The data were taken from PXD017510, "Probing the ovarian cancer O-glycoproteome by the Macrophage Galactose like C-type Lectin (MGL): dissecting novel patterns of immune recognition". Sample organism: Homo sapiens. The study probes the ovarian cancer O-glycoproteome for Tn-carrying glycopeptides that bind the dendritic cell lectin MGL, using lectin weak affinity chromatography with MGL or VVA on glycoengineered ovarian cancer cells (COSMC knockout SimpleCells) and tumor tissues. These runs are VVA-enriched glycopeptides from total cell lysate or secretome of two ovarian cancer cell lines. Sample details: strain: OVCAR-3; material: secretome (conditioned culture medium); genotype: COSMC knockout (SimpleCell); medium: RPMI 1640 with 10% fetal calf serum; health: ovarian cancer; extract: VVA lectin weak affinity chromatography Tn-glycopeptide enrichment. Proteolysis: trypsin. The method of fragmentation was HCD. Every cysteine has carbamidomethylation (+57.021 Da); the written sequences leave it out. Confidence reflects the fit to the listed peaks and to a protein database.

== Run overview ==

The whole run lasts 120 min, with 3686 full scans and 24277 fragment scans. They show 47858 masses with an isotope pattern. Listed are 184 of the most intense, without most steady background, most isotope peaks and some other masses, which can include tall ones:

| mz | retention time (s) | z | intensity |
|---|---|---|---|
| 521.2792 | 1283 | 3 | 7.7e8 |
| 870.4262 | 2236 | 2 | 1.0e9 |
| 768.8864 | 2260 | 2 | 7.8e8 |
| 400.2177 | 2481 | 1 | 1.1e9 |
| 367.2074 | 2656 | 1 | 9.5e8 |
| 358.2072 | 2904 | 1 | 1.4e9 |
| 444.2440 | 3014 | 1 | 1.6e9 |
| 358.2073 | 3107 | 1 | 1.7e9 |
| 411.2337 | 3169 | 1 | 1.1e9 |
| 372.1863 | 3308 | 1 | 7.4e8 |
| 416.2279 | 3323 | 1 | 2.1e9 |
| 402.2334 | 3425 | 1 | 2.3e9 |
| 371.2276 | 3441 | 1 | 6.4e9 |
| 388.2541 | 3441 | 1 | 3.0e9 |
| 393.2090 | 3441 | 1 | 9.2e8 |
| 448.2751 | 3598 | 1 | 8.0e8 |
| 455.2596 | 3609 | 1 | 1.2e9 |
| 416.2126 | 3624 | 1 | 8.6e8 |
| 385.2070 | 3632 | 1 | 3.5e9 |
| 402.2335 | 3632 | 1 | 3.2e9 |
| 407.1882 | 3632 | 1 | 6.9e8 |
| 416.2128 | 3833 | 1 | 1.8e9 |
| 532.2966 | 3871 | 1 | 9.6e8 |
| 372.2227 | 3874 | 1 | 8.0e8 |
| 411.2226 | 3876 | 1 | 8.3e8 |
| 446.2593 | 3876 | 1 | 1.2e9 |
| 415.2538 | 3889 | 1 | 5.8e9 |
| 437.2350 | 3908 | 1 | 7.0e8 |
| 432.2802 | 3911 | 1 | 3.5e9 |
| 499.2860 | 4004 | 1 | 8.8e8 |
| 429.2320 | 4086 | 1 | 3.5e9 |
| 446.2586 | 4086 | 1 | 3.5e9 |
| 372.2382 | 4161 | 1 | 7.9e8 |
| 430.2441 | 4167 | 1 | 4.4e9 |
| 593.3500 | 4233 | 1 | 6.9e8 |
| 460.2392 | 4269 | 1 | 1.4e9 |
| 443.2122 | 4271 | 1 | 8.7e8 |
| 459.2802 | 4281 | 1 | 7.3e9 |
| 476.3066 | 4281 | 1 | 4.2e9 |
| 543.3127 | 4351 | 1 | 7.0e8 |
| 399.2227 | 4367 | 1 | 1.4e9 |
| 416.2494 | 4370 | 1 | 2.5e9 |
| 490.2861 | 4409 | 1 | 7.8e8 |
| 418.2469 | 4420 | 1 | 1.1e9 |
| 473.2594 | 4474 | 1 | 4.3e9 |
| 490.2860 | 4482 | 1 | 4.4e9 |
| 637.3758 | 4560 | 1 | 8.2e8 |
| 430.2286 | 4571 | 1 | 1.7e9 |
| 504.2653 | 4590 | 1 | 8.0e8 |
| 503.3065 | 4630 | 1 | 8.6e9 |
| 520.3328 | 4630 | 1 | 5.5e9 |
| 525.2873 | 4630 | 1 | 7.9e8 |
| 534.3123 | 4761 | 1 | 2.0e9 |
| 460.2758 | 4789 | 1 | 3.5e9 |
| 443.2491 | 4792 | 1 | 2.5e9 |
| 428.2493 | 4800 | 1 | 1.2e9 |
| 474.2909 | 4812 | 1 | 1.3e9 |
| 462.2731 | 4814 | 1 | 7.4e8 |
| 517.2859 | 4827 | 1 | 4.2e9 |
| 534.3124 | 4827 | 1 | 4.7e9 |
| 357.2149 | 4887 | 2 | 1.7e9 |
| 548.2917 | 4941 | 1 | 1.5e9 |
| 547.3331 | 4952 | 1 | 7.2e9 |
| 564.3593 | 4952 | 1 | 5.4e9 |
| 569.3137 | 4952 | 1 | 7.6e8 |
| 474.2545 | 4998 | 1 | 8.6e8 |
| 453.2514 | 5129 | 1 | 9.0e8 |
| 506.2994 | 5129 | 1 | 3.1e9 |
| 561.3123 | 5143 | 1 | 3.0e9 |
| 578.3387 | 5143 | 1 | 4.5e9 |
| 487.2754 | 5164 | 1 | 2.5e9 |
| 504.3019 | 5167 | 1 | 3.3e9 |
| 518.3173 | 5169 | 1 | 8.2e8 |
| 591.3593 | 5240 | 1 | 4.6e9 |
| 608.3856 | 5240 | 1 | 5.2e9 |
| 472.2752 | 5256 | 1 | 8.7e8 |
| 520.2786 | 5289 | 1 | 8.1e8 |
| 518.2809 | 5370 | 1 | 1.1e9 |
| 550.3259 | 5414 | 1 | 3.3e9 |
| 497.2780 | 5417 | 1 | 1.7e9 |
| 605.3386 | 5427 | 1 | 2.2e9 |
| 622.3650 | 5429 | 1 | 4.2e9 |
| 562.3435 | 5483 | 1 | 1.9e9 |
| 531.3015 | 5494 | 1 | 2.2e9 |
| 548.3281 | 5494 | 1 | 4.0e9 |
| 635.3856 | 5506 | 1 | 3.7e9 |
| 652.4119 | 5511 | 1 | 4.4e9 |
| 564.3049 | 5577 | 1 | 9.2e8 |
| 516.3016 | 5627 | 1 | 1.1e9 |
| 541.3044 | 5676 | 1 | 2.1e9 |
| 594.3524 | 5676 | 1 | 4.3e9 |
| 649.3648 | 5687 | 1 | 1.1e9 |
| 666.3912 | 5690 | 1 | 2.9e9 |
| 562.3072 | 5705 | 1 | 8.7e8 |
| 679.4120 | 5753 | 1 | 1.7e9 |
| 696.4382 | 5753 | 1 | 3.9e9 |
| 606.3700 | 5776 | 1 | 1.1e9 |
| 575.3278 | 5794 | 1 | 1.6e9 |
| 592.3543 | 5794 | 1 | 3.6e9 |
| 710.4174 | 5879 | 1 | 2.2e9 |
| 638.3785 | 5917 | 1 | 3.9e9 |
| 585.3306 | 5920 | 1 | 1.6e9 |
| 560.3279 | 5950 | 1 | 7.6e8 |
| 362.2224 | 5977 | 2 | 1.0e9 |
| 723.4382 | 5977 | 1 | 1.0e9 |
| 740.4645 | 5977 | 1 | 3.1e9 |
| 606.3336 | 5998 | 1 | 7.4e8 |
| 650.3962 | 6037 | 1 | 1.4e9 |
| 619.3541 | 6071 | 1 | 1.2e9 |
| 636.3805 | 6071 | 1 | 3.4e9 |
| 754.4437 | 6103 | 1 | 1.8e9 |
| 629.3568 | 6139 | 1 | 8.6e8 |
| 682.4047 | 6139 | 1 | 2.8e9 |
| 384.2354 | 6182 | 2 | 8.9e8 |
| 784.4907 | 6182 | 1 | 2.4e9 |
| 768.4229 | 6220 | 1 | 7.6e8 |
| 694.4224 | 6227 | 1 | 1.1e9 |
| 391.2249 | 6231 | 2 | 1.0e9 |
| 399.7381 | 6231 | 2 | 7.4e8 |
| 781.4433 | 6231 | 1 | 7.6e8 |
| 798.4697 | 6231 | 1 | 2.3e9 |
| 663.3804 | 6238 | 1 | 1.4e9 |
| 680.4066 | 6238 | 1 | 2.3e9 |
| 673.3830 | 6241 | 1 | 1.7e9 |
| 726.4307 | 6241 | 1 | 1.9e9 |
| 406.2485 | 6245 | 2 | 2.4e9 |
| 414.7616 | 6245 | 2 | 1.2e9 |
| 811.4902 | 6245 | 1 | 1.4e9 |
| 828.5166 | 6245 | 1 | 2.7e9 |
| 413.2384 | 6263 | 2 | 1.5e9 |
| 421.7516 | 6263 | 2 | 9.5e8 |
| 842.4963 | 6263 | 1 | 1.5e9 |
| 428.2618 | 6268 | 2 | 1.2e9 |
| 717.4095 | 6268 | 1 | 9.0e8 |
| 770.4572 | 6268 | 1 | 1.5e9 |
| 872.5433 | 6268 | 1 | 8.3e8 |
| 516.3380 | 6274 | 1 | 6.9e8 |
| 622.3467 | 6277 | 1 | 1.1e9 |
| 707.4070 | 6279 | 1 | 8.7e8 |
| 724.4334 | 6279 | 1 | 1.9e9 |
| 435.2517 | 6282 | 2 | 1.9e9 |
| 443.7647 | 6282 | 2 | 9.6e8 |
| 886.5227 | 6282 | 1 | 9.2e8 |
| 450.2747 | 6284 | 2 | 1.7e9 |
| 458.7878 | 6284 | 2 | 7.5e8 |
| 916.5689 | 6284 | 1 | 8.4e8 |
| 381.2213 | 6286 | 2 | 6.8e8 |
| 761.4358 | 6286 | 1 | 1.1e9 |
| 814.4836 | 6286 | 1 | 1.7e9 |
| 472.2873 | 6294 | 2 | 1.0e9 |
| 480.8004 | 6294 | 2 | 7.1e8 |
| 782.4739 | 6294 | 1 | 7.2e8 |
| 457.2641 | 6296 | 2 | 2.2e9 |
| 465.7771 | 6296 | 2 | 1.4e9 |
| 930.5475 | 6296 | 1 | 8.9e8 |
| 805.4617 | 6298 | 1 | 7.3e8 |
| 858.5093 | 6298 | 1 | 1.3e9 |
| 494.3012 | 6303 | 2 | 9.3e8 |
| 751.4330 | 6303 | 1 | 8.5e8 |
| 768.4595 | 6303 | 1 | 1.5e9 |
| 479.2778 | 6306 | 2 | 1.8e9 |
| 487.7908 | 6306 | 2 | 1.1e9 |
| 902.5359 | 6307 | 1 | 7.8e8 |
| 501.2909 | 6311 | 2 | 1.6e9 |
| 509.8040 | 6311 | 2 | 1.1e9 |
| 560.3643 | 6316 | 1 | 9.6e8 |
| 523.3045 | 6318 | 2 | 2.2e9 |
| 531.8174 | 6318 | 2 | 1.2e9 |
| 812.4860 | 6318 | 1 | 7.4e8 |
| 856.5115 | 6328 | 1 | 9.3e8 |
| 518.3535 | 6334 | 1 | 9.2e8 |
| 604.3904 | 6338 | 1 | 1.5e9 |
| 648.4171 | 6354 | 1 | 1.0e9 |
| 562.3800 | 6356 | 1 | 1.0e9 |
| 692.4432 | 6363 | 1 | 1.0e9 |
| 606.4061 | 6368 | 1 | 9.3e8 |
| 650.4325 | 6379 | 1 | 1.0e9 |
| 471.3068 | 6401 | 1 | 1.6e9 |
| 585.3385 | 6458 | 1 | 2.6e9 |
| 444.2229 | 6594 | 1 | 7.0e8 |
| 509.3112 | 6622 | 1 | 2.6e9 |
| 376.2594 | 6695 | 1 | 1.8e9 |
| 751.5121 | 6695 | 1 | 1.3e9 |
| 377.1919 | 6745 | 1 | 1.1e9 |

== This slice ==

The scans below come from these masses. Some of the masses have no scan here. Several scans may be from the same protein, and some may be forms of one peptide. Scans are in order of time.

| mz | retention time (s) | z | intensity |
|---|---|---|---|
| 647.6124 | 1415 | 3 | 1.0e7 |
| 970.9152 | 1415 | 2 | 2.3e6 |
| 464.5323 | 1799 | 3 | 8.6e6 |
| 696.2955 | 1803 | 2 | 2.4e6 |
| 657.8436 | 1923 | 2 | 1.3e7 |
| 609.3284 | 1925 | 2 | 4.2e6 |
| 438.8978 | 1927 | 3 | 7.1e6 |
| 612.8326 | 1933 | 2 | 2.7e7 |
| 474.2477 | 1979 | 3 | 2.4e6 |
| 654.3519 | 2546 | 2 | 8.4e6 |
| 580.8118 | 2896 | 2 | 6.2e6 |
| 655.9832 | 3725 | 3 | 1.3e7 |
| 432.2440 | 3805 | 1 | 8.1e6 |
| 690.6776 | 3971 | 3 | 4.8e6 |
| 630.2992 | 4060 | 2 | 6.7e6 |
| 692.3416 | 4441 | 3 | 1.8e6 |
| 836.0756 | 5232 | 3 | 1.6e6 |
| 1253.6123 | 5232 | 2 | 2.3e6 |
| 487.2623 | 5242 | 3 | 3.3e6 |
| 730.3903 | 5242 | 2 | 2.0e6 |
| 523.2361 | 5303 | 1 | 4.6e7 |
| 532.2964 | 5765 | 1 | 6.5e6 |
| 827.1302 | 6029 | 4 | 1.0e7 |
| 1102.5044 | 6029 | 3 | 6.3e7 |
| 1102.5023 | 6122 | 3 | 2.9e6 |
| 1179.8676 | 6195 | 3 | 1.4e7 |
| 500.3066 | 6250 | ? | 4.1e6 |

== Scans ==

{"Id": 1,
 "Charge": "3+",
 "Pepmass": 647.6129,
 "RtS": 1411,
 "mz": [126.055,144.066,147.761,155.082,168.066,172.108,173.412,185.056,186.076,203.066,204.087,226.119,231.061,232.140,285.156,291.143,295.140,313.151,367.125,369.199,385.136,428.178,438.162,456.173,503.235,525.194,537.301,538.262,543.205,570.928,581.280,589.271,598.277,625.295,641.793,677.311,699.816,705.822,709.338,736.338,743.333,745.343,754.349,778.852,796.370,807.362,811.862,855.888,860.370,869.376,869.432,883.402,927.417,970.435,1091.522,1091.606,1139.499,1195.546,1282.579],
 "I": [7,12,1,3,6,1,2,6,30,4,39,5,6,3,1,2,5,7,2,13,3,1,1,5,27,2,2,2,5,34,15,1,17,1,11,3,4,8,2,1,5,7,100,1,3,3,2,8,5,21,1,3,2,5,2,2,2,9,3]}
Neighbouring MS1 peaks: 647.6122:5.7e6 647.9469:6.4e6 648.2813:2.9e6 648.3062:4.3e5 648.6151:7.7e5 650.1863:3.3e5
Fragment matches: {"y(15)+++": 570.93, "y(11)++": 598.28, "y(5)": 581.28, "y(3)": 369.20, "y(11)": 1195.55, "y(15)++": 855.89, "int PQS": 313.15, "b(2)": 231.06, "int PGA": 226.12, "int PQS-H2O": 295.14, "b(5)": 456.17, "y(12)++": 743.33, "y(9)": 970.44, "a(2)": 203.07, "b(4)": 385.14, "y(2)": 232.14, "y(14)++": 807.36, "y(7)": 796.37, "y(8)": 883.40, "b(4)-H2O": 367.13, "y(5)++": 291.14, "y(6)": 709.34, "a(5)": 428.18, "y(11)-H2O++": 589.27, "b(5)-H2O": 438.16, "y(13)++": 778.85}
Match: DDPGAS[HexNAc]PQSSSQPDHGR (prob. 70%) / DDPGASPQS[HexNAc]SSQPDHGR (prob. 10%) / none of these (prob. 20%)
Localization is not certain.
Source protein: Brother of CDO (BOC, Q9BWV1), if the peptide is right

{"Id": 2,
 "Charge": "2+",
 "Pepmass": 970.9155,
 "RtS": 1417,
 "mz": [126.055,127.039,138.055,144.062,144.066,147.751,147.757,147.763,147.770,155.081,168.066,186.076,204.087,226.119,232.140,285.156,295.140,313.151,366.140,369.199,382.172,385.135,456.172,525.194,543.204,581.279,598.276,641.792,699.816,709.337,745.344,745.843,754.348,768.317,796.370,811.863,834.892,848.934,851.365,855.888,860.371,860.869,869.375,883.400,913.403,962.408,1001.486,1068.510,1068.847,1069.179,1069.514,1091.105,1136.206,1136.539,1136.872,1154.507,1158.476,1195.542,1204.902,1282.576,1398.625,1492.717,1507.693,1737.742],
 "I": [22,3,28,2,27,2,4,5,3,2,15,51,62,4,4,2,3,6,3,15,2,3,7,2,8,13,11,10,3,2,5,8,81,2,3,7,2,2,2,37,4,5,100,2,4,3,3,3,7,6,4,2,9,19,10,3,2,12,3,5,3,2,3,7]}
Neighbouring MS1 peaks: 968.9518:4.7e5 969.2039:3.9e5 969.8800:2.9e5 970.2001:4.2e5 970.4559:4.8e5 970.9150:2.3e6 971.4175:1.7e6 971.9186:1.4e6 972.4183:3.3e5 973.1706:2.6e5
Fragment matches: {"y(15)++": 855.89, "y(3)": 369.20, "y(5)": 581.28, "b(6)": 543.20, "b(5)": 456.17, "y(16)++": 913.40, "y(2)": 232.14, "y(11)++": 699.82, "y(11)": 1398.63, "p-NH3++": 962.41, "b(4)": 385.14, "y(7)": 796.37, "b(6)-H2O": 525.19, "b(8)": 768.32, "y(8)": 883.40, "y(6)": 709.34}
Match: DDPGASPQS[HexNAc]SSQPDHGR (prob. 85%) / none of these (prob. 15%)
Source protein: Brother of CDO (BOC, Q9BWV1)

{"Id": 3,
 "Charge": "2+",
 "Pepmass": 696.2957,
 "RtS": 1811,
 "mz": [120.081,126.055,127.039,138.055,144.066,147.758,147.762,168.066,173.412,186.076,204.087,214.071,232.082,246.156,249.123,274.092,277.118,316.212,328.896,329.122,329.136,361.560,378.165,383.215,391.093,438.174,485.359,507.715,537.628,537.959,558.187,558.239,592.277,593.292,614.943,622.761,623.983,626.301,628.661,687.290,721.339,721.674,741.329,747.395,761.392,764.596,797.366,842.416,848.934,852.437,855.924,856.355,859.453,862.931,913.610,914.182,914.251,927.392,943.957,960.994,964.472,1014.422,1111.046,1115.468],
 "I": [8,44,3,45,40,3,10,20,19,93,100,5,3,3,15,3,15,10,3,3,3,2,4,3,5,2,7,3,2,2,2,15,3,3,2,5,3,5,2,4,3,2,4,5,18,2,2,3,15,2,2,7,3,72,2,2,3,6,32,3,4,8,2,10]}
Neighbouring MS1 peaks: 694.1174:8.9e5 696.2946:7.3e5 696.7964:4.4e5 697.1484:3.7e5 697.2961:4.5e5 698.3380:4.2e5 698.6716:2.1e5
Fragment matches: {"b(2)": 277.12, "a(2)": 249.12, "y(10)++": 558.24, "y(10)": 1115.47, "y(9)": 1014.42, "immonium F": 120.08, "y(7)": 856.36, "y(8)": 927.39, "y(5)": 626.30, "y(11)++": 622.76, "p-H2O++": 687.29, "y(6)": 741.33, "b(3)": 378.17, "y(9)++": 507.72, "y(3)": 383.22, "y(2)": 246.16}
Match: FETSADDNEHAR (prob. 99%)
Source protein: Amyloid beta precursor like protein 2 (APLP2, Q06481)

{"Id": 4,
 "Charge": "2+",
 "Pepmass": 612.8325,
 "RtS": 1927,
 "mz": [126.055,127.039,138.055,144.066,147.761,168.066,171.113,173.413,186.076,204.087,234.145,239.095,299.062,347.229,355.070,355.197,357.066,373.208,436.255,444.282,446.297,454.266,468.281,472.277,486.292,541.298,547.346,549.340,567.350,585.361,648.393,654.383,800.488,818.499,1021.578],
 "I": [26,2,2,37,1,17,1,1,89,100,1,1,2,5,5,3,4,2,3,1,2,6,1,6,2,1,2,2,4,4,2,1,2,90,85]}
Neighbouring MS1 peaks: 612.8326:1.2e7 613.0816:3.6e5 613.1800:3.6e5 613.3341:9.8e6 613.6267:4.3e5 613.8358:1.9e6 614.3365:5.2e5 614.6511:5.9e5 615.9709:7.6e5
Fragment matches: {"y(3)": 347.23, "y(4)": 446.30, "y(2)": 234.15, "b(2)": 171.11}
Match: VAT[HexNAc]T[HexNAc]VISK (prob. 40%) / none of these (prob. 60%)
Source protein: Plasma protease C1 inhibitor (SERPING1, P05155), if the peptide is right

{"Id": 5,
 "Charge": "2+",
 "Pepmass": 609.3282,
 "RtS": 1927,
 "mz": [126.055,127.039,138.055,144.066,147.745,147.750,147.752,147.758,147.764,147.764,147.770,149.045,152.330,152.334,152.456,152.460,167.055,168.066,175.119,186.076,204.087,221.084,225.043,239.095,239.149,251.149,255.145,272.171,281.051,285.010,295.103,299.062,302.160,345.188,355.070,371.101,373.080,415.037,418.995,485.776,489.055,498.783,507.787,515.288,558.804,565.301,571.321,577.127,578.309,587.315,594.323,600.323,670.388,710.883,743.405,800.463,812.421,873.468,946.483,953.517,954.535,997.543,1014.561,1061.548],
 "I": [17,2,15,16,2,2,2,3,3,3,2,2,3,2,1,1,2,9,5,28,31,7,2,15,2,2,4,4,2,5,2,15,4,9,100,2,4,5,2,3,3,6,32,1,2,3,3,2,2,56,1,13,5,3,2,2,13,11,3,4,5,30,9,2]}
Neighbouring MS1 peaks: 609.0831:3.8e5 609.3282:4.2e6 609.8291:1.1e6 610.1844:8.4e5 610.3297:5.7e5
Fragment matches: {"p-H2O++": 600.32, "y(6)": 873.47, "b(3)": 345.19, "y(1)": 175.12, "y(2)-NH3": 255.15, "y(2)": 272.17, "b(7)": 946.48, "y(8)++": 558.80, "y(7)++": 515.29}
Match: TSRPSIT[HexNAc]PR (prob. 25%) / TSRPS[HexNAc]ITPR (prob. 15%) / none of these (prob. 60%)
Localization is not certain.
Source protein: Brother of CDO (BOC, Q9BWV1), if the peptide is right

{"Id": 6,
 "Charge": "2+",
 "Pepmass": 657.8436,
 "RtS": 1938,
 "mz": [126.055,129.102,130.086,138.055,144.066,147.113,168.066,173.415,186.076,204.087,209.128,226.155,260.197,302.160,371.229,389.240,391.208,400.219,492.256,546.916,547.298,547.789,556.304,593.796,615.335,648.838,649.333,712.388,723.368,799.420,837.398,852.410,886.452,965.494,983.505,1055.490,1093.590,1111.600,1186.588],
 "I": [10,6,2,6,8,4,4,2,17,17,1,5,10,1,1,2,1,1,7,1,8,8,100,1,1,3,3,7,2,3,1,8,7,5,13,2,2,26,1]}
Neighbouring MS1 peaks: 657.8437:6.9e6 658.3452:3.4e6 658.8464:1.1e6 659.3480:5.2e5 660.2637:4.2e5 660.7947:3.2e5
Fragment matches: none
Match: no reliable match

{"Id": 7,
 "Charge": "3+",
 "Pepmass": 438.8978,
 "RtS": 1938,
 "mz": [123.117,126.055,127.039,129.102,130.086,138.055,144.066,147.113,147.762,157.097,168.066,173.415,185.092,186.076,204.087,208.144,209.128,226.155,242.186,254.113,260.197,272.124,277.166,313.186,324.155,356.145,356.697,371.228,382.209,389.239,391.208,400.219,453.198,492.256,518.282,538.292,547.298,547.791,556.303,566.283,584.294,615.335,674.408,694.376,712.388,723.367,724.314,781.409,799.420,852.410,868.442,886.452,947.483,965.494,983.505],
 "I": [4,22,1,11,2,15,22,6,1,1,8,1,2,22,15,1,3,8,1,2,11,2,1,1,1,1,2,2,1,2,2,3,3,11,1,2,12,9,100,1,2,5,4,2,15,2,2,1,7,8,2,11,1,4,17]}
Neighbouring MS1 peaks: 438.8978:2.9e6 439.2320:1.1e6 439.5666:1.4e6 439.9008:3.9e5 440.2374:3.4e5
Fragment matches: {"Y0++": 556.30, "ox HexNAc fragment": 144.07, "ox HexNAc-H2O": 186.08, "y(9)": 983.51, "ox HexNAc fragment": 138.06, "ox HexNAc": 204.09, "y(6)": 712.39, "y(1)-H2O": 129.10, "y(8)": 886.45, "y(2)": 260.20, "y(9)++": 492.26, "b(8)": 852.41, "b(2)": 226.16, "ox HexNAc-2H2O": 168.07, "y(7)": 799.42, "y(1)": 147.11, "y(5)": 615.34, "b(9)": 965.49, "int PPEE": 453.20, "b(4)": 400.22, "b(2)-NH3": 209.13, "int PSS-H2O": 254.11, "y(1)-NH3": 130.09, "b(7)": 723.37, "int PS": 185.09, "y(7)-H2O++": 391.21, "y(6)-H2O": 694.38, "y(3)-H2O": 371.23, "y(6)++": 356.70, "y(8)-H2O": 868.44, "int PSS": 272.12, "y(3)": 389.24, "int PEE": 356.15, "y(2)-H2O": 242.19, "int PPEEL": 566.28, "int PPE": 324.16, "b(3)": 313.19, "b(4)-H2O": 382.21, "b(2)-H2O": 208.14, "b(3)++": 157.10, "y(7)-H2O": 781.41, "b(9)-H2O": 947.48, "y(4)": 518.28}
Match: KPSSPPEELK, carrying O-linked sugar of composition HexNAc1 (+203.079 Da) at an undetermined site (prob. 90%)
Source protein: Urokinase-type plasminogen activator (PLAU, P00749)

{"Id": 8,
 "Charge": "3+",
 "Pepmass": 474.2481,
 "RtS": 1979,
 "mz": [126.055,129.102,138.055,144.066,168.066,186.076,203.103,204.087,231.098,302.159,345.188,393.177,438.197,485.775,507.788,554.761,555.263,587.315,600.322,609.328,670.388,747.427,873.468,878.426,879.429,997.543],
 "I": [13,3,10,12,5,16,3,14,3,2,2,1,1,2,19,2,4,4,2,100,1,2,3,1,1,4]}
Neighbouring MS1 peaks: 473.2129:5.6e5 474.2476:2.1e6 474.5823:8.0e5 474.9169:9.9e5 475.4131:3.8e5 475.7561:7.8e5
Fragment matches: none
Match: unknown

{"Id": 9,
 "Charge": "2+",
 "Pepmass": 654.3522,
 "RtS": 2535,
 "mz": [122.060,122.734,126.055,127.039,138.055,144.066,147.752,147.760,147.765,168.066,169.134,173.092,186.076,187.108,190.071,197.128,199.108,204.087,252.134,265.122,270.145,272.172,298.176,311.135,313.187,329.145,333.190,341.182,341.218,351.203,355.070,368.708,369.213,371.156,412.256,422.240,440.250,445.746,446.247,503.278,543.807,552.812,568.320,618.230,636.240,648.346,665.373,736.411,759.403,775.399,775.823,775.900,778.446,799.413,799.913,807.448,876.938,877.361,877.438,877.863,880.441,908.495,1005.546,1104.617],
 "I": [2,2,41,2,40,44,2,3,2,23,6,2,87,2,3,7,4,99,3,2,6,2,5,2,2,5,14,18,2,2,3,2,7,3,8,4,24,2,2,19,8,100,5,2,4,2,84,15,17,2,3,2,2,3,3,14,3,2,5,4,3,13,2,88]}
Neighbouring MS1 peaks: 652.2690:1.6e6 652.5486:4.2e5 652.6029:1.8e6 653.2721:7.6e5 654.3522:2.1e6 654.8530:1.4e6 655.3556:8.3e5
Fragment matches: {"Y0++": 552.81, "ox HexNAc": 204.09, "Y0": 1104.62, "ox HexNAc-H2O": 186.08, "y(6)": 665.37, "ox HexNAc fragment": 144.07, "ox HexNAc fragment": 138.06, "b(5)": 440.25, "ox HexNAc-2H2O": 168.07, "y(10)++": 503.28, "int PTAA": 341.18, "y(7)": 736.41, "y(6)++": 333.19, "y(8)": 807.45, "y(9)": 908.50, "a(5)": 412.26, "b(4)": 369.21, "b(2)": 197.13, "a(2)": 169.13, "int PTA": 270.15, "b(3)": 298.18, "y(5)": 568.32, "b(5)-H2O": 422.24, "int PT": 199.11, "int PTA-H2O": 252.13, "b(4)-H2O": 351.20, "y(7)++": 368.71, "y(2)": 272.17, "y(6)-NH3": 648.35, "a(4)": 341.22, "y(9)-H2O++ 13C": 446.25, "y(9)-H2O++": 445.75, "int TA": 173.09, "y(10)": 1005.55}
Match: VPT[Glycan:O-HexNAc1]AAPPAQPR (prob. 90%)
Source protein: Alpha-1,3-mannosyl-glycoprotein 2-beta-N-acetylglucosaminyltransferase (MGAT1, P26572)

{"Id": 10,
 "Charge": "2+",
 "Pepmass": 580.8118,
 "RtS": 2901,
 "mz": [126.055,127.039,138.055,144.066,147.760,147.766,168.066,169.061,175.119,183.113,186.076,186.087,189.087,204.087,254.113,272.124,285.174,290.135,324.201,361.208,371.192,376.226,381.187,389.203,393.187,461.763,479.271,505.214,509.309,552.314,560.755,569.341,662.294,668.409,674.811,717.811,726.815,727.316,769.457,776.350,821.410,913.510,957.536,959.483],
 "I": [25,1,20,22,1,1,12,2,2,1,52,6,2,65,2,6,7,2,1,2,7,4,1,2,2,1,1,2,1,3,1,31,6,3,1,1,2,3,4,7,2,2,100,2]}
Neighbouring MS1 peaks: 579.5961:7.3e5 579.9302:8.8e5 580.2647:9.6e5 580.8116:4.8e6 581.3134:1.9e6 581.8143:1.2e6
Fragment matches: {"Y0": 957.54, "ox HexNAc": 204.09, "ox HexNAc-H2O": 186.08, "y(5)": 569.34, "ox HexNAc fragment": 144.07, "ox HexNAc fragment": 138.06, "ox HexNAc-2H2O": 168.07, "b(4)-H2O": 371.19, "y(5)++": 285.17, "b(3)-H2O": 272.12, "y(7)": 769.46, "y(7)-H2O++": 376.23, "y(5)-NH3": 552.31, "y(6)": 668.41, "b(4)": 389.20, "y(1)": 175.12, "b(3)": 290.14, "b(2)": 189.09, "a(4)": 361.21, "Y0++": 479.27}
Match: TSTVPPSLR plus O-linked sugar of composition HexNAc1 (+203.079 Da), site not determined (prob. 90%)
Source protein: Cyclic AMP-dependent transcription factor ATF-6 beta (ATF6B, Q99941)

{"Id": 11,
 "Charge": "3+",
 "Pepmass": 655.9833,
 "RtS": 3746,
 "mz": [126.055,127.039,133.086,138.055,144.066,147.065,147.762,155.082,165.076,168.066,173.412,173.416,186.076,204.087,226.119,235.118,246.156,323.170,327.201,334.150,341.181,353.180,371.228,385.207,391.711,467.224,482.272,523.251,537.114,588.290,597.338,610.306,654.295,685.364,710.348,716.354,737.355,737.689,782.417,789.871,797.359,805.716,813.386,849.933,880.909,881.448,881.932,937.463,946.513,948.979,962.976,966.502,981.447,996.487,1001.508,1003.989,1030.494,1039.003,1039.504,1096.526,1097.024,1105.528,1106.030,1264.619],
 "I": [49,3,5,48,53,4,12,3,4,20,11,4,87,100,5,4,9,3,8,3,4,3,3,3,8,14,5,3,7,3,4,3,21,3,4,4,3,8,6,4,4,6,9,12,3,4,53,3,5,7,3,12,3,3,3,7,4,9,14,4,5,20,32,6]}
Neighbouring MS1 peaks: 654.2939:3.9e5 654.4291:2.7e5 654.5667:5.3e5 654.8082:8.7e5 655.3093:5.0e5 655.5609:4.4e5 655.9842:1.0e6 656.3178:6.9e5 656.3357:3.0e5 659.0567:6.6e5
Fragment matches: {"ox HexNAc": 204.09, "ox HexNAc-H2O": 186.08, "Y0++": 881.93, "ox HexNAc fragment": 144.07, "ox HexNAc fragment": 138.06, "ox HexNAc-2H2O": 168.07, "y(10)": 966.50, "y(2)": 246.16, "y(8)++": 391.71, "y(8)": 782.42, "b(8)": 797.36, "y(15)++": 716.35, "y(16)++": 789.87, "int PG": 155.08, "y(7)": 685.36, "b(10)": 981.45}
Match: AIM[Oxidation]GAAHEPS[Glycan:O-HexNAc1]PPGGLDAR (prob. 90%)
Source protein: Beta-galactoside alpha-2,6-sialyltransferase 2 (ST6GAL2, Q96JF0)

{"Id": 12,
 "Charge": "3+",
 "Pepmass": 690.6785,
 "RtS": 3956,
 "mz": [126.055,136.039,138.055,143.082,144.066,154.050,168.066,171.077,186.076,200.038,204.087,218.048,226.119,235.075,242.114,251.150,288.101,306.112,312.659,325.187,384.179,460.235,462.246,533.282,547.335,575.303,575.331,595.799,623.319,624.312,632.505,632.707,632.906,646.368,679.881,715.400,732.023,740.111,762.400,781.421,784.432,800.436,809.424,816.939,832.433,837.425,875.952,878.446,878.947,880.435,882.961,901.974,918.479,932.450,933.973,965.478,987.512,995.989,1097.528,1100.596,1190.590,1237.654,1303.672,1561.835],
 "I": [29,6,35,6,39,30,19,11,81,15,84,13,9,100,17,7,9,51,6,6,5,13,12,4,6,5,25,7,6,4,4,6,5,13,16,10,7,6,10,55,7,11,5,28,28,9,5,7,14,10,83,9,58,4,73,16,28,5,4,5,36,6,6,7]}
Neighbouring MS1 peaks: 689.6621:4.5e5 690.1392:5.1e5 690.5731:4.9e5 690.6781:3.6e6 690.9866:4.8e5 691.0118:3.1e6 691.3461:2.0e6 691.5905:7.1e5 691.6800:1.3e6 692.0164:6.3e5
Fragment matches: none
Match: no peptide assigned

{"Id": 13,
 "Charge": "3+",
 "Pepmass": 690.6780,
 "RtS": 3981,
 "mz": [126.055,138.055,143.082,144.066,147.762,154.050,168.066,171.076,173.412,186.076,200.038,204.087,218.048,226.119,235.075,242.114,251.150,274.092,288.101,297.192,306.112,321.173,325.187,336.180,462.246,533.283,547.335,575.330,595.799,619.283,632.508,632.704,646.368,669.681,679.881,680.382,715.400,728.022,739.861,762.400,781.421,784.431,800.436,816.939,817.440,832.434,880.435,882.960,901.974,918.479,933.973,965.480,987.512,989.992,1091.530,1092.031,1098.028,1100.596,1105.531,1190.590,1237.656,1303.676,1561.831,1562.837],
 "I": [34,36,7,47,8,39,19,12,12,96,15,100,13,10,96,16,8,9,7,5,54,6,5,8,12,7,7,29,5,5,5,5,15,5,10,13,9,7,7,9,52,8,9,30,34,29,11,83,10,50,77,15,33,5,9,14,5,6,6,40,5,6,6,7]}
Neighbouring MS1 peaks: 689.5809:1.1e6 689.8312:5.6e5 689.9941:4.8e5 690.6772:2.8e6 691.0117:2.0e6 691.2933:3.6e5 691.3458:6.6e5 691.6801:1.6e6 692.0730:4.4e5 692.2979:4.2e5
Fragment matches: {"b(2)": 235.08, "y(13)++": 882.96, "b(3)": 306.11, "y(14)++": 918.48, "y(7)": 1190.59, "int PGAVHL": 575.33, "b(3)-CH4SO": 242.11, "y(5)": 965.48, "b(2)-CH4SO": 171.08, "int PGAVH": 462.25, "b(9)": 880.44, "int APG": 226.12, "b(3)-H2O": 288.10, "y(8)": 1303.68, "int QPV": 325.19, "y(7)++": 595.80}
Match: SM[Oxidation]APGAVHLPQPVS[HexNAc]T[HexNAc]R (prob. 35%) / none of these (prob. 65%)
Source protein: Tumor necrosis factor receptor superfamily member 1B (TNFRSF1B, P20333), if the peptide is right

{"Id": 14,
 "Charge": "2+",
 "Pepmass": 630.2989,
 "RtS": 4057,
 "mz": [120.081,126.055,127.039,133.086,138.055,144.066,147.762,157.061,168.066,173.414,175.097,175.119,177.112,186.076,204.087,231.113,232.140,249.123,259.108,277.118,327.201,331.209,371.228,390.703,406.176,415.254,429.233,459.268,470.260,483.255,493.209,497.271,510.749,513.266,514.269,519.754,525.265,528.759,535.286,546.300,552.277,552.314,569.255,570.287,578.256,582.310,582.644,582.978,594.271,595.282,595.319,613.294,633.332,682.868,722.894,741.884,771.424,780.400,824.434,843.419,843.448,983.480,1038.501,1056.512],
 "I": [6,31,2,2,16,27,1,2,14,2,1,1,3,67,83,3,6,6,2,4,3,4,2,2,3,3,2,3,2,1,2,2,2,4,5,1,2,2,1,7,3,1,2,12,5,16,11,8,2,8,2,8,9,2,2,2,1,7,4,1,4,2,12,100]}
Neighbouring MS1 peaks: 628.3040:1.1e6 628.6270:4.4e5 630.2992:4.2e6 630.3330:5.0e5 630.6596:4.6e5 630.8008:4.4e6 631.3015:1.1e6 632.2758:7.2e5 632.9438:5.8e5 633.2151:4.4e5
Fragment matches: {"Y0": 1056.51, "ox HexNAc": 204.09, "ox HexNAc-H2O": 186.08, "ox HexNAc fragment": 144.07, "ox HexNAc fragment": 138.06, "ox HexNAc-2H2O": 168.07, "y(6)": 633.33, "y(5)": 546.30, "y(7)": 780.40, "a(2)": 249.12, "y(2)": 232.14, "immonium F": 120.08, "b(2)": 277.12, "y(3)": 331.21, "y(4)": 459.27, "b(3)-H2O": 406.18, "y(7)++": 390.70, "b(2)-H2O": 259.11, "b(4)-H2O": 493.21, "Y0++": 528.76, "y(1)": 175.12}
Match: EFFSSQVGR + O-linked sugar of composition HexNAc1 (+203.079 Da) (site open) (prob. 90%)
Source protein: Beta-galactoside alpha-2,6-sialyltransferase 2 (ST6GAL2, Q96JF0)

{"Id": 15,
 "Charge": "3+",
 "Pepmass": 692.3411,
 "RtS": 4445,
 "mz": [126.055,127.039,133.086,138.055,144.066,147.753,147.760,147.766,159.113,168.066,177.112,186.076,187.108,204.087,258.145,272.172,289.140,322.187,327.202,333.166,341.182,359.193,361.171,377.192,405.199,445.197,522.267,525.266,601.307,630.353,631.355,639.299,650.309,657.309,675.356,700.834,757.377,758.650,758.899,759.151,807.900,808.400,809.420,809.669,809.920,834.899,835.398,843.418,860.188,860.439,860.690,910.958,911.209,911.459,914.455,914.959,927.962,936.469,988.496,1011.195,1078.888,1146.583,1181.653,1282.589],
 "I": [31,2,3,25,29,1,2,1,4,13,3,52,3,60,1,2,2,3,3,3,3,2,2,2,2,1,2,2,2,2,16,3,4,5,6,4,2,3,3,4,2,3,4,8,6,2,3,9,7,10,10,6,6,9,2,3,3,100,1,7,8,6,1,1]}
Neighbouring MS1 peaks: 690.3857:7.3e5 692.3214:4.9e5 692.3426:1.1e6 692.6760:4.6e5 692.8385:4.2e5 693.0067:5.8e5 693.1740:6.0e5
Fragment matches: {"Y0++": 936.47, "ox HexNAc": 204.09, "ox HexNAc-H2O": 186.08, "ox HexNAc fragment": 144.07, "ox HexNAc fragment": 138.06, "ox HexNAc-2H2O": 168.07, "y(14)++": 843.42, "y(10)++": 650.31, "a(2)": 159.11, "y(11)++": 700.83, "b(2)": 187.11, "y(14)-NH3++ 13C": 835.40, "b(4)-H2O": 341.18, "y(13)++ 13C": 808.40, "y(13)++": 807.90, "y(12)++": 757.38, "y(14)-NH3++": 834.90, "b(4)": 359.19, "y(2)": 272.17, "b(3)": 258.15, "y(10)-NH3": 1282.59}
Match: SVATITPEELNCERPR, carrying O-linked sugar of composition HexNAc1 (+203.079 Da) at an undetermined site (prob. 90%)
Source protein: Peroxidasin homolog (PXDN, Q92626)

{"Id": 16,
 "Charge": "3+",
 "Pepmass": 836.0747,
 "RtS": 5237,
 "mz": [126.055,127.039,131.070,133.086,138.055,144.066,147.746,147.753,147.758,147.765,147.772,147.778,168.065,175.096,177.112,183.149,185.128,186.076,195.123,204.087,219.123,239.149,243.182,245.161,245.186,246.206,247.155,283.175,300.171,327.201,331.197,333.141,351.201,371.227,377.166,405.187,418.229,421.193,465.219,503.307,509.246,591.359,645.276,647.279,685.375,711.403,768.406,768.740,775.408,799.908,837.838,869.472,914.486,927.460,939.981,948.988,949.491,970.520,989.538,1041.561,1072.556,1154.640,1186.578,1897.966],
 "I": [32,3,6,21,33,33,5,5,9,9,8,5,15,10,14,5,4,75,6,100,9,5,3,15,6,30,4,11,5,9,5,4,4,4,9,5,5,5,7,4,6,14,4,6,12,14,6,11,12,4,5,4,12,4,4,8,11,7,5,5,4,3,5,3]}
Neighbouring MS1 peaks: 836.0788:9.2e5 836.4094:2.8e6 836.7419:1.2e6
Fragment matches: {"ox HexNAc": 204.09, "ox HexNAc-H2O": 186.08, "ox HexNAc fragment": 144.07, "ox HexNAc fragment": 138.06, "ox HexNAc-2H2O": 168.07, "y(7)": 711.40, "Y0++ 13C": 949.49, "Y0++": 948.99, "y(10)": 970.52, "y(3)": 331.20, "b(2)": 300.17, "b(11)": 1186.58, "y(11)": 1041.56, "y(4)": 418.23, "int LA": 185.13, "y(9)": 869.47, "b(8)": 927.46, "y(12)": 1154.64}
Match: LWQDAELATGTPPVSPSK plus O-linked sugar of composition HexNAc3 (+609.238 Da), site not determined (prob. 90%)
Source protein: Brother of CDO (BOC, Q9BWV1)

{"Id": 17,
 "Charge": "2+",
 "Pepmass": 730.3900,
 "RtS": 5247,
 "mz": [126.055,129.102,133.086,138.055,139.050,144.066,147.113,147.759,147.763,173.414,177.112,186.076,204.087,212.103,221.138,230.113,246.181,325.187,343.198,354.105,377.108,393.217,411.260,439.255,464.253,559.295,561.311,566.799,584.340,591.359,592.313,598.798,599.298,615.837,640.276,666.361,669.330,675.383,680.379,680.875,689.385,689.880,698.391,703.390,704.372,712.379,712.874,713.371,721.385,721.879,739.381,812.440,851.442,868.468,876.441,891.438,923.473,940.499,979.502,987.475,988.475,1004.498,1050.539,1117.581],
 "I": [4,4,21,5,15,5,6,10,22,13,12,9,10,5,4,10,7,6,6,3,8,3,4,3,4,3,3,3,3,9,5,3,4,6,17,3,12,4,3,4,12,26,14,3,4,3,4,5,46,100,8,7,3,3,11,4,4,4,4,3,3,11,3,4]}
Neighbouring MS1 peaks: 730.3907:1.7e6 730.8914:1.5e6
Fragment matches: {"p-NH3++": 721.88, "p-CH4SO++": 698.39, "y(7)": 876.44, "y(8)": 1004.50, "b(2)": 230.11, "y(6)": 739.38, "y(2)": 246.18, "y(7)-CH4SO": 812.44, "y(10)++": 615.84, "y(1)": 147.11, "b(3)-H2O": 325.19, "b(3)": 343.20, "b(2)-H2O": 212.10, "y(5)": 592.31, "y(9)": 1117.58, "y(1)-H2O": 129.10, "y(6)-CH4SO": 675.38, "y(8)-CH4SO": 940.50, "b(6)-NH3": 704.37, "b(10)-H2O++ 13C": 599.30, "y(4)": 464.25, "b(8)-NH3": 979.50, "y(8)-NH3 13C": 988.48, "b(9)-NH3": 1050.54, "y(3)": 393.22, "y(9)++": 559.30, "b(10)-H2O++": 598.80, "y(8)-NH3": 987.48, "b(5)": 584.34, "b(7)-NH3": 851.44, "y(11)++": 666.36, "b(4)-NH3": 439.26, "b(6)-H2O": 703.39, "b(7)": 868.47}
Match: QTLIQHFQAM[Oxidation]VK (prob. 99%)
Source protein: Amyloid beta precursor like protein 2 (APLP2, Q06481)

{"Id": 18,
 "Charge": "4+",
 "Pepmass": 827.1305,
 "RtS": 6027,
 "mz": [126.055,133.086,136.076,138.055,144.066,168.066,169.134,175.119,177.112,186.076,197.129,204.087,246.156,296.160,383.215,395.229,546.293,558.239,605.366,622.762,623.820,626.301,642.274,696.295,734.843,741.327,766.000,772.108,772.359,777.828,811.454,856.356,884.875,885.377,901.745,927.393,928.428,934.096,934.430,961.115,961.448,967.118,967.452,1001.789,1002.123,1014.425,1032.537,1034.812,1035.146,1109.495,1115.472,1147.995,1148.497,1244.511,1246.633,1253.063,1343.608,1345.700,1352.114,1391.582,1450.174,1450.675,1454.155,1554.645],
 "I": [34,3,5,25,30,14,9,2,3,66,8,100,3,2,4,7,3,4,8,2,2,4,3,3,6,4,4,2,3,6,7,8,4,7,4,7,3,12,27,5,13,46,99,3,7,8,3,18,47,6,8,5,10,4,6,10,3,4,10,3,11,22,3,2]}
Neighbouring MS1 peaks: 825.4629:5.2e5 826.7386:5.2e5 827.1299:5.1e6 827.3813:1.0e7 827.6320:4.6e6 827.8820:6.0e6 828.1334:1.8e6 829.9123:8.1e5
Fragment matches: {"ox HexNAc": 204.09, "Y0+++ 13C": 967.45, "ox HexNAc-H2O": 186.08, "Y1+++ 13C": 1035.15, "Y0+++": 967.12, "ox HexNAc fragment": 144.07, "y(25)+++ 13C": 934.43, "ox HexNAc fragment": 138.06, "Y0++ 13C": 1450.68, "Y1+++": 1034.81, "ox HexNAc-2H2O": 168.07, "y(25)+++": 934.10, "Y0++": 1450.17, "y(24)++": 1352.11, "y(22)++": 1253.06, "y(20)++ 13C": 1148.50, "a(2)": 169.13, "b(6)": 605.37, "y(10)": 1115.47, "b(2)": 197.13, "y(7)": 856.36, "y(9)": 1014.43, "y(8)": 927.39, "b(4)": 395.23, "y(15)++ 13C": 885.38, "b(12)": 1246.63, "y(13)++": 777.83, "y(20)++": 1148.00, "immonium Y": 136.08, "y(11)": 1244.51, "y(15)++": 884.88, "y(5)": 626.30, "y(6)": 741.33, "b(13)": 1345.70, "y(10)++": 558.24, "y(24)+++": 901.75, "y(3)": 383.22, "b(10)": 1032.54, "y(12)++": 696.30, "y(12)": 1391.58, "int PTNDVD": 642.27, "y(24)-NH3++": 1343.61, "y(2)": 246.16, "y(13)": 1554.65, "int PPT": 296.16, "y(1)": 175.12, "y(11)++": 622.76}
Match: VPPTPLPTNDVDVYFETSADDNEHAR plus O-linked sugar of composition HexNAc2 (+406.159 Da), site not determined (prob. 90%)
Source protein: a variant or close relative of Amyloid beta precursor like protein 2 (APLP2, Q06481)

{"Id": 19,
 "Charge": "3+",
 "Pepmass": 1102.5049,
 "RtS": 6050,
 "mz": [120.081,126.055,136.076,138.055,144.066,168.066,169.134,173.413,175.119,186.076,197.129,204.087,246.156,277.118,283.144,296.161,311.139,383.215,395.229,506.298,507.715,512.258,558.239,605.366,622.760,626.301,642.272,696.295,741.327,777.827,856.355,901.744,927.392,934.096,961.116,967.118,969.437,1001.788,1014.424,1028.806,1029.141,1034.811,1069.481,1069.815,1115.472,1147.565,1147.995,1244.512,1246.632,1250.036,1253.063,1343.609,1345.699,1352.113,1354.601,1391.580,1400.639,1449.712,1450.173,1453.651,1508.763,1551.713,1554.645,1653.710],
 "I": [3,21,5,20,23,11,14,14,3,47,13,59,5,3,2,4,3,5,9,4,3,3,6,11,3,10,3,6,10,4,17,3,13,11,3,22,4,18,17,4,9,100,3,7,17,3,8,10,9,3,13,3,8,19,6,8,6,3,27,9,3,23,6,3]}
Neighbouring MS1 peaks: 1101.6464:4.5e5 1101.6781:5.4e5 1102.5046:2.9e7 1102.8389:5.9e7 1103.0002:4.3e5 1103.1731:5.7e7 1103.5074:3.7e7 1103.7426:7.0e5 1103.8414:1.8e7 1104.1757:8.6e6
Fragment matches: {"Y1+++": 1034.81, "ox HexNAc": 204.09, "ox HexNAc-H2O": 186.08, "Y0++": 1450.17, "ox HexNAc fragment": 144.07, "Y1++": 1551.71, "Y0+++": 967.12, "ox HexNAc fragment": 138.06, "y(24)++": 1352.11, "y(10)": 1115.47, "y(9)": 1014.42, "y(7)": 856.36, "a(2)": 169.13, "y(8)": 927.39, "b(2)": 197.13, "y(22)++": 1253.06, "ox HexNAc-2H2O": 168.07, "b(6)": 605.37, "y(25)+++": 934.10, "y(5)": 626.30, "y(6)": 741.33, "y(11)": 1244.51, "b(4)": 395.23, "b(12)": 1246.63, "y(12)": 1391.58, "y(20)++": 1148.00, "b(13)": 1345.70, "y(10)++": 558.24, "y(13)": 1554.65, "y(25)++": 1400.64, "b(25)-NH3++": 1354.60, "y(12)++": 696.30, "y(3)": 383.22, "immonium Y": 136.08, "y(2)": 246.16, "int PPT": 296.16, "y(13)++": 777.83, "int PPTPL": 506.30, "b(14)": 1508.76, "y(1)": 175.12, "y(9)++": 507.72, "y(24)-NH3++": 1343.61, "y(11)++": 622.76, "y(24)+++": 901.74, "int FE": 277.12, "immonium F": 120.08, "y(14)": 1653.71, "int YF": 311.14, "int PTNDVD": 642.27, "y(4)": 512.26, "int YF-CO": 283.14}
Match: VPPTPLPTNDVDVYFETSADDNEHAR with O-linked sugar of composition HexNAc2 (+406.159 Da) (unlocalised) (prob. 90%)
Source protein: a variant or close relative of Amyloid beta precursor like protein 2 (APLP2, Q06481)

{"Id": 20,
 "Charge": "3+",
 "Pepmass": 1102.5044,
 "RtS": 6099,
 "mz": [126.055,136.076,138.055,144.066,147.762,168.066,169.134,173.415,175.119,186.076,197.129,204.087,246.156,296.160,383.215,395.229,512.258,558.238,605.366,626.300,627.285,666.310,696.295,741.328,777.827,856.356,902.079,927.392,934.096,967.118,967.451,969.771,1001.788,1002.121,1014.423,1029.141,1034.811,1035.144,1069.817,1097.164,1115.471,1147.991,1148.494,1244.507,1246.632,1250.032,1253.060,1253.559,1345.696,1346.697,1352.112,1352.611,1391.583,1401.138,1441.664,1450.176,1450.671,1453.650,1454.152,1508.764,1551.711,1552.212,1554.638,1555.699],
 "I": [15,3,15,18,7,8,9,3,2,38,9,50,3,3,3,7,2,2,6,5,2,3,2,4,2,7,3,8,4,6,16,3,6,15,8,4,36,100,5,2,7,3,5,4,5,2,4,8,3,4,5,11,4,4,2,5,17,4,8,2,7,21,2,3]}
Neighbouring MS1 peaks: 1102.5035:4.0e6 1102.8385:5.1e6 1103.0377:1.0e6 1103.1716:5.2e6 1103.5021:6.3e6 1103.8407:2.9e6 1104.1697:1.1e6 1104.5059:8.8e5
Fragment matches: none
Match: unknown

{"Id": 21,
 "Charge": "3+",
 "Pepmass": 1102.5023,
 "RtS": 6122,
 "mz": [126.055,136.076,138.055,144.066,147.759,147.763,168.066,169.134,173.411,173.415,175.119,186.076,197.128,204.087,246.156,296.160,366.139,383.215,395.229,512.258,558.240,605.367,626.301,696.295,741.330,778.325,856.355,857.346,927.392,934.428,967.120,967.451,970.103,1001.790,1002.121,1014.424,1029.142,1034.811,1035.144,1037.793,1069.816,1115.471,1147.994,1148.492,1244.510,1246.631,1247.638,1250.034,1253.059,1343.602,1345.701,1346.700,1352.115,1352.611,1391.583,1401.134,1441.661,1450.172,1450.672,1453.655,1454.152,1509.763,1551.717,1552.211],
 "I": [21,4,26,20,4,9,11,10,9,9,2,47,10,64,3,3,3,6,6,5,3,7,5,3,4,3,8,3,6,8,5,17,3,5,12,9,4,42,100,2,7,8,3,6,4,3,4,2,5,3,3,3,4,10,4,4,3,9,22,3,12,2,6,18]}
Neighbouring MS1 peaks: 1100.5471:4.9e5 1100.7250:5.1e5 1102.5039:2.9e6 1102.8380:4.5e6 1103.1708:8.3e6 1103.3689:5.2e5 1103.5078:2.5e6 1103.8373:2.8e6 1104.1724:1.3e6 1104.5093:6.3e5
Fragment matches: none
Match: unknown

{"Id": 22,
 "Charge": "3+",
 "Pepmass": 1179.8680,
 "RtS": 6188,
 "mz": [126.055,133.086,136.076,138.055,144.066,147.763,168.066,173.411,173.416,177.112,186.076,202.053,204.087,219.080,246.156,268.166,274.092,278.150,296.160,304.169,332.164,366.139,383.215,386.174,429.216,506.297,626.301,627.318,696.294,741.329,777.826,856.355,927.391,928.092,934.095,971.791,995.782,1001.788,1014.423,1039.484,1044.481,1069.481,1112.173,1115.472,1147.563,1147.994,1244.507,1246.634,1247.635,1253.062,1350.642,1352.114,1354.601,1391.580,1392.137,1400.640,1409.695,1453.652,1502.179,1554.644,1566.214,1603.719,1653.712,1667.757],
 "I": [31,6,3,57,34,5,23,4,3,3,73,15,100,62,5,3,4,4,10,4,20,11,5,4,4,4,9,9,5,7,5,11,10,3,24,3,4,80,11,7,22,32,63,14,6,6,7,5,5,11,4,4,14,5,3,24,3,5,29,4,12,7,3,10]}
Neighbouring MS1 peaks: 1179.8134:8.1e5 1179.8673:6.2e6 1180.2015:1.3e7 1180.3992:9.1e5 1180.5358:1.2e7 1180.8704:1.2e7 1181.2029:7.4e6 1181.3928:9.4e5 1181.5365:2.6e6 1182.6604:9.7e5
Relative to scan 3, this peptide measures about 2146.01 Da heavier. Shared peaks include that scan's y(2), y(3), y(5), y(6), y(7), y(8), y(9) and y(10).
Fragment matches: {"b(2)": 219.08, "y(25)+++": 1069.48, "b(3)": 332.16, "y(10)": 1115.47, "y(22)++": 1354.60, "y(7)": 856.36, "y(9)": 1014.42, "y(8)": 927.39, "y(5)": 626.30, "y(11)": 1244.51, "y(6)": 741.33, "y(25)++": 1603.72, "y(13)++": 777.83, "y(3)": 383.22, "y(12)++": 696.29, "y(2)": 246.16, "y(12)": 1391.58, "y(13)": 1554.64, "b(4)": 429.22, "a(3)": 304.17, "b(3)-CH4SO": 268.17, "y(14)": 1653.71, "immonium Y": 136.08}
Match: AM[Oxidation]IPPT[HexNAc]PLPT[HexNAc]NDVDVYFETSADDNEHAR (prob. 50%) / AM[Oxidation]IPPT[HexNAc]PLPTN[HexNAc]DVDVYFETSADDNEHAR (prob. 25%) / AM[Oxidation]IPPTPLPT[HexNAc]N[HexNAc]DVDVYFETSADDNEHAR (prob. 10%) / none of these (prob. 15%)
Localization is not certain.
Source protein: Amyloid beta precursor like protein 2 (APLP2, Q06481)

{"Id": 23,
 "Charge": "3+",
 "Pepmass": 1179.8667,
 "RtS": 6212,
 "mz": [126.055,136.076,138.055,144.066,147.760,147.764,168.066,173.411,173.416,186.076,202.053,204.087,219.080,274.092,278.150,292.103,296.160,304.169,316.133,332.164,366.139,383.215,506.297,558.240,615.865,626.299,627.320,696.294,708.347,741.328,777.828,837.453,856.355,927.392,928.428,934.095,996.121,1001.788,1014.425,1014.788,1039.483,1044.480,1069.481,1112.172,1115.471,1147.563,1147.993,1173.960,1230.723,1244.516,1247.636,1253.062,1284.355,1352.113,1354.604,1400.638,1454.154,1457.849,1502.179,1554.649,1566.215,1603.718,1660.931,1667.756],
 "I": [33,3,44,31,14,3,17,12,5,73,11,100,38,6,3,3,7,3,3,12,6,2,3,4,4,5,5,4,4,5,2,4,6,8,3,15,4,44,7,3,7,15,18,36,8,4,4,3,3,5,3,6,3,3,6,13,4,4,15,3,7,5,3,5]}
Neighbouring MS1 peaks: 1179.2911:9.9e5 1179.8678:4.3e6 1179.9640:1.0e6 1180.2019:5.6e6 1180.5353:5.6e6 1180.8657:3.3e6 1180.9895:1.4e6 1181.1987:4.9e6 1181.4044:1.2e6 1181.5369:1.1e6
Fragment matches: {"b(2)": 219.08, "y(25)+++": 1069.48, "b(3)": 332.16, "y(8)": 927.39, "y(10)": 1115.47, "y(9)": 1014.43, "y(7)": 856.36, "y(6)": 741.33, "y(11)": 1244.52, "y(5)": 626.30, "y(25)++": 1603.72, "b(6)": 627.32, "y(12)++": 696.29, "y(10)++": 558.24, "b(8)": 837.45, "immonium Y": 136.08, "a(3)": 304.17, "y(13)": 1554.65, "y(3)": 383.22, "y(13)++": 777.83}
Match: AM[Oxidation]IPPTPLPT[HexNAc]N[HexNAc]DVDVYFETSADDNEHAR (prob. 25%) / AM[Oxidation]IPPT[HexNAc]PLPT[HexNAc]NDVDVYFETSADDNEHAR (prob. 5%) / none of these (prob. 70%)
Localization is not certain.
Source protein: Amyloid beta precursor like protein 2 (APLP2, Q06481), if the peptide is right

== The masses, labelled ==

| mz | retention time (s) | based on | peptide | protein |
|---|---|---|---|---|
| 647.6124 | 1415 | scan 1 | DDPGAS[HexNAc]PQSSSQPDHGR (uncertain) | BOC, if the peptide is right |
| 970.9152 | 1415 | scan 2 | DDPGASPQS[HexNAc]SSQPDHGR | BOC |
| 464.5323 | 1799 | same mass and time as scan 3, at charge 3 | FETSADDNEHAR | APLP2 |
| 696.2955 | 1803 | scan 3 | FETSADDNEHAR | APLP2 |
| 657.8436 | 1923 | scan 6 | unassigned | - |
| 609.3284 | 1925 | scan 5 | TSRPSIT[HexNAc]PR (only a guess) | BOC, if the peptide is right |
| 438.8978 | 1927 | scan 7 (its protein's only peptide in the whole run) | KPSSPPEELK + O-linked sugar of composition HexNAc1 (+203.079 Da) (site open) | PLAU (rests on one peptide) |
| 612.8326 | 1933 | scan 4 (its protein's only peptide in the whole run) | VAT[HexNAc]T[HexNAc]VISK (only a guess) | SERPING1, if the peptide is right (rests on one peptide) |
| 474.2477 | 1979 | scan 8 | unassigned | - |
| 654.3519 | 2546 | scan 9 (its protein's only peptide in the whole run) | VPT[Glycan:O-HexNAc1]AAPPAQPR | MGAT1 (rests on one peptide) |
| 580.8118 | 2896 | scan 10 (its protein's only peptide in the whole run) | TSTVPPSLR and O-linked sugar of composition HexNAc1 (+203.079 Da), position not fixed by the fragments | ATF6B (rests on one peptide) |
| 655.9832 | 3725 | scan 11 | AIM[Oxidation]GAAHEPS[Glycan:O-HexNAc1]PPGGLDAR | ST6GAL2 |
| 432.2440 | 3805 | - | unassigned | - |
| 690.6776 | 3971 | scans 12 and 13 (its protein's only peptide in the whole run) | SM[Oxidation]APGAVHLPQPVS[HexNAc]T[HexNAc]R (only a guess) | TNFRSF1B, if the peptide is right (rests on one peptide) |
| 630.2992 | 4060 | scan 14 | EFFSSQVGR, carrying O-linked sugar of composition HexNAc1 (+203.079 Da) at an undetermined site | ST6GAL2 |
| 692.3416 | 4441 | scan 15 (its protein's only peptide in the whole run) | SVATITPEELNCERPR with O-linked sugar of composition HexNAc1 (+203.079 Da) (unlocalised) | PXDN (rests on one peptide) |
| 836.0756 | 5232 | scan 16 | LWQDAELATGTPPVSPSK plus O-linked sugar of composition HexNAc3 (+609.238 Da), site not determined | BOC |
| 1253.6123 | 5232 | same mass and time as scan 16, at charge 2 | LWQDAELATGTPPVSPSK plus O-linked sugar of composition HexNAc3 (+609.238 Da), site not determined | BOC |
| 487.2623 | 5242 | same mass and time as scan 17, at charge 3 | QTLIQHFQAM[Oxidation]VK | APLP2 |
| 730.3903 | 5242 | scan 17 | QTLIQHFQAM[Oxidation]VK | APLP2 |
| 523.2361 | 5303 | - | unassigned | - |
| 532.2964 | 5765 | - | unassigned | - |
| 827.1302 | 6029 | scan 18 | VPPTPLPTNDVDVYFETSADDNEHAR + O-linked sugar of composition HexNAc2 (+406.159 Da) (site open) | a variant or close relative of APLP2 |
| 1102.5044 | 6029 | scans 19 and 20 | VPPTPLPTNDVDVYFETSADDNEHAR, carrying O-linked sugar of composition HexNAc2 (+406.159 Da) at an undetermined site | a variant or close relative of APLP2 |
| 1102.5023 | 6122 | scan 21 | unassigned | - |
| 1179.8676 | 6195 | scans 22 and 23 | AM[Oxidation]IPPT[HexNAc]PLPT[HexNAc]NDVDVYFETSADDNEHAR (site uncertain) | APLP2 |
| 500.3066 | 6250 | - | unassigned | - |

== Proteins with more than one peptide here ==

- Scans 2 and 16: 2 peptides of Brother of CDO (BOC, Q9BWV1). These scans cover residues 417-434 and 586-602 of its 1114 residues. Scans 1 and 5 may belong here too.
- Scans 3, 17, 18, 19 and 22: 4 peptides of Amyloid beta precursor like protein 2 (APLP2, Q06481) or of its close relatives. Scan 23 may belong here too.
- Scans 11 and 14: 2 peptides of Beta-galactoside alpha-2,6-sialyltransferase 2 (ST6GAL2, Q96JF0). These scans cover residues 60-77 and 110-118 of its 529 residues.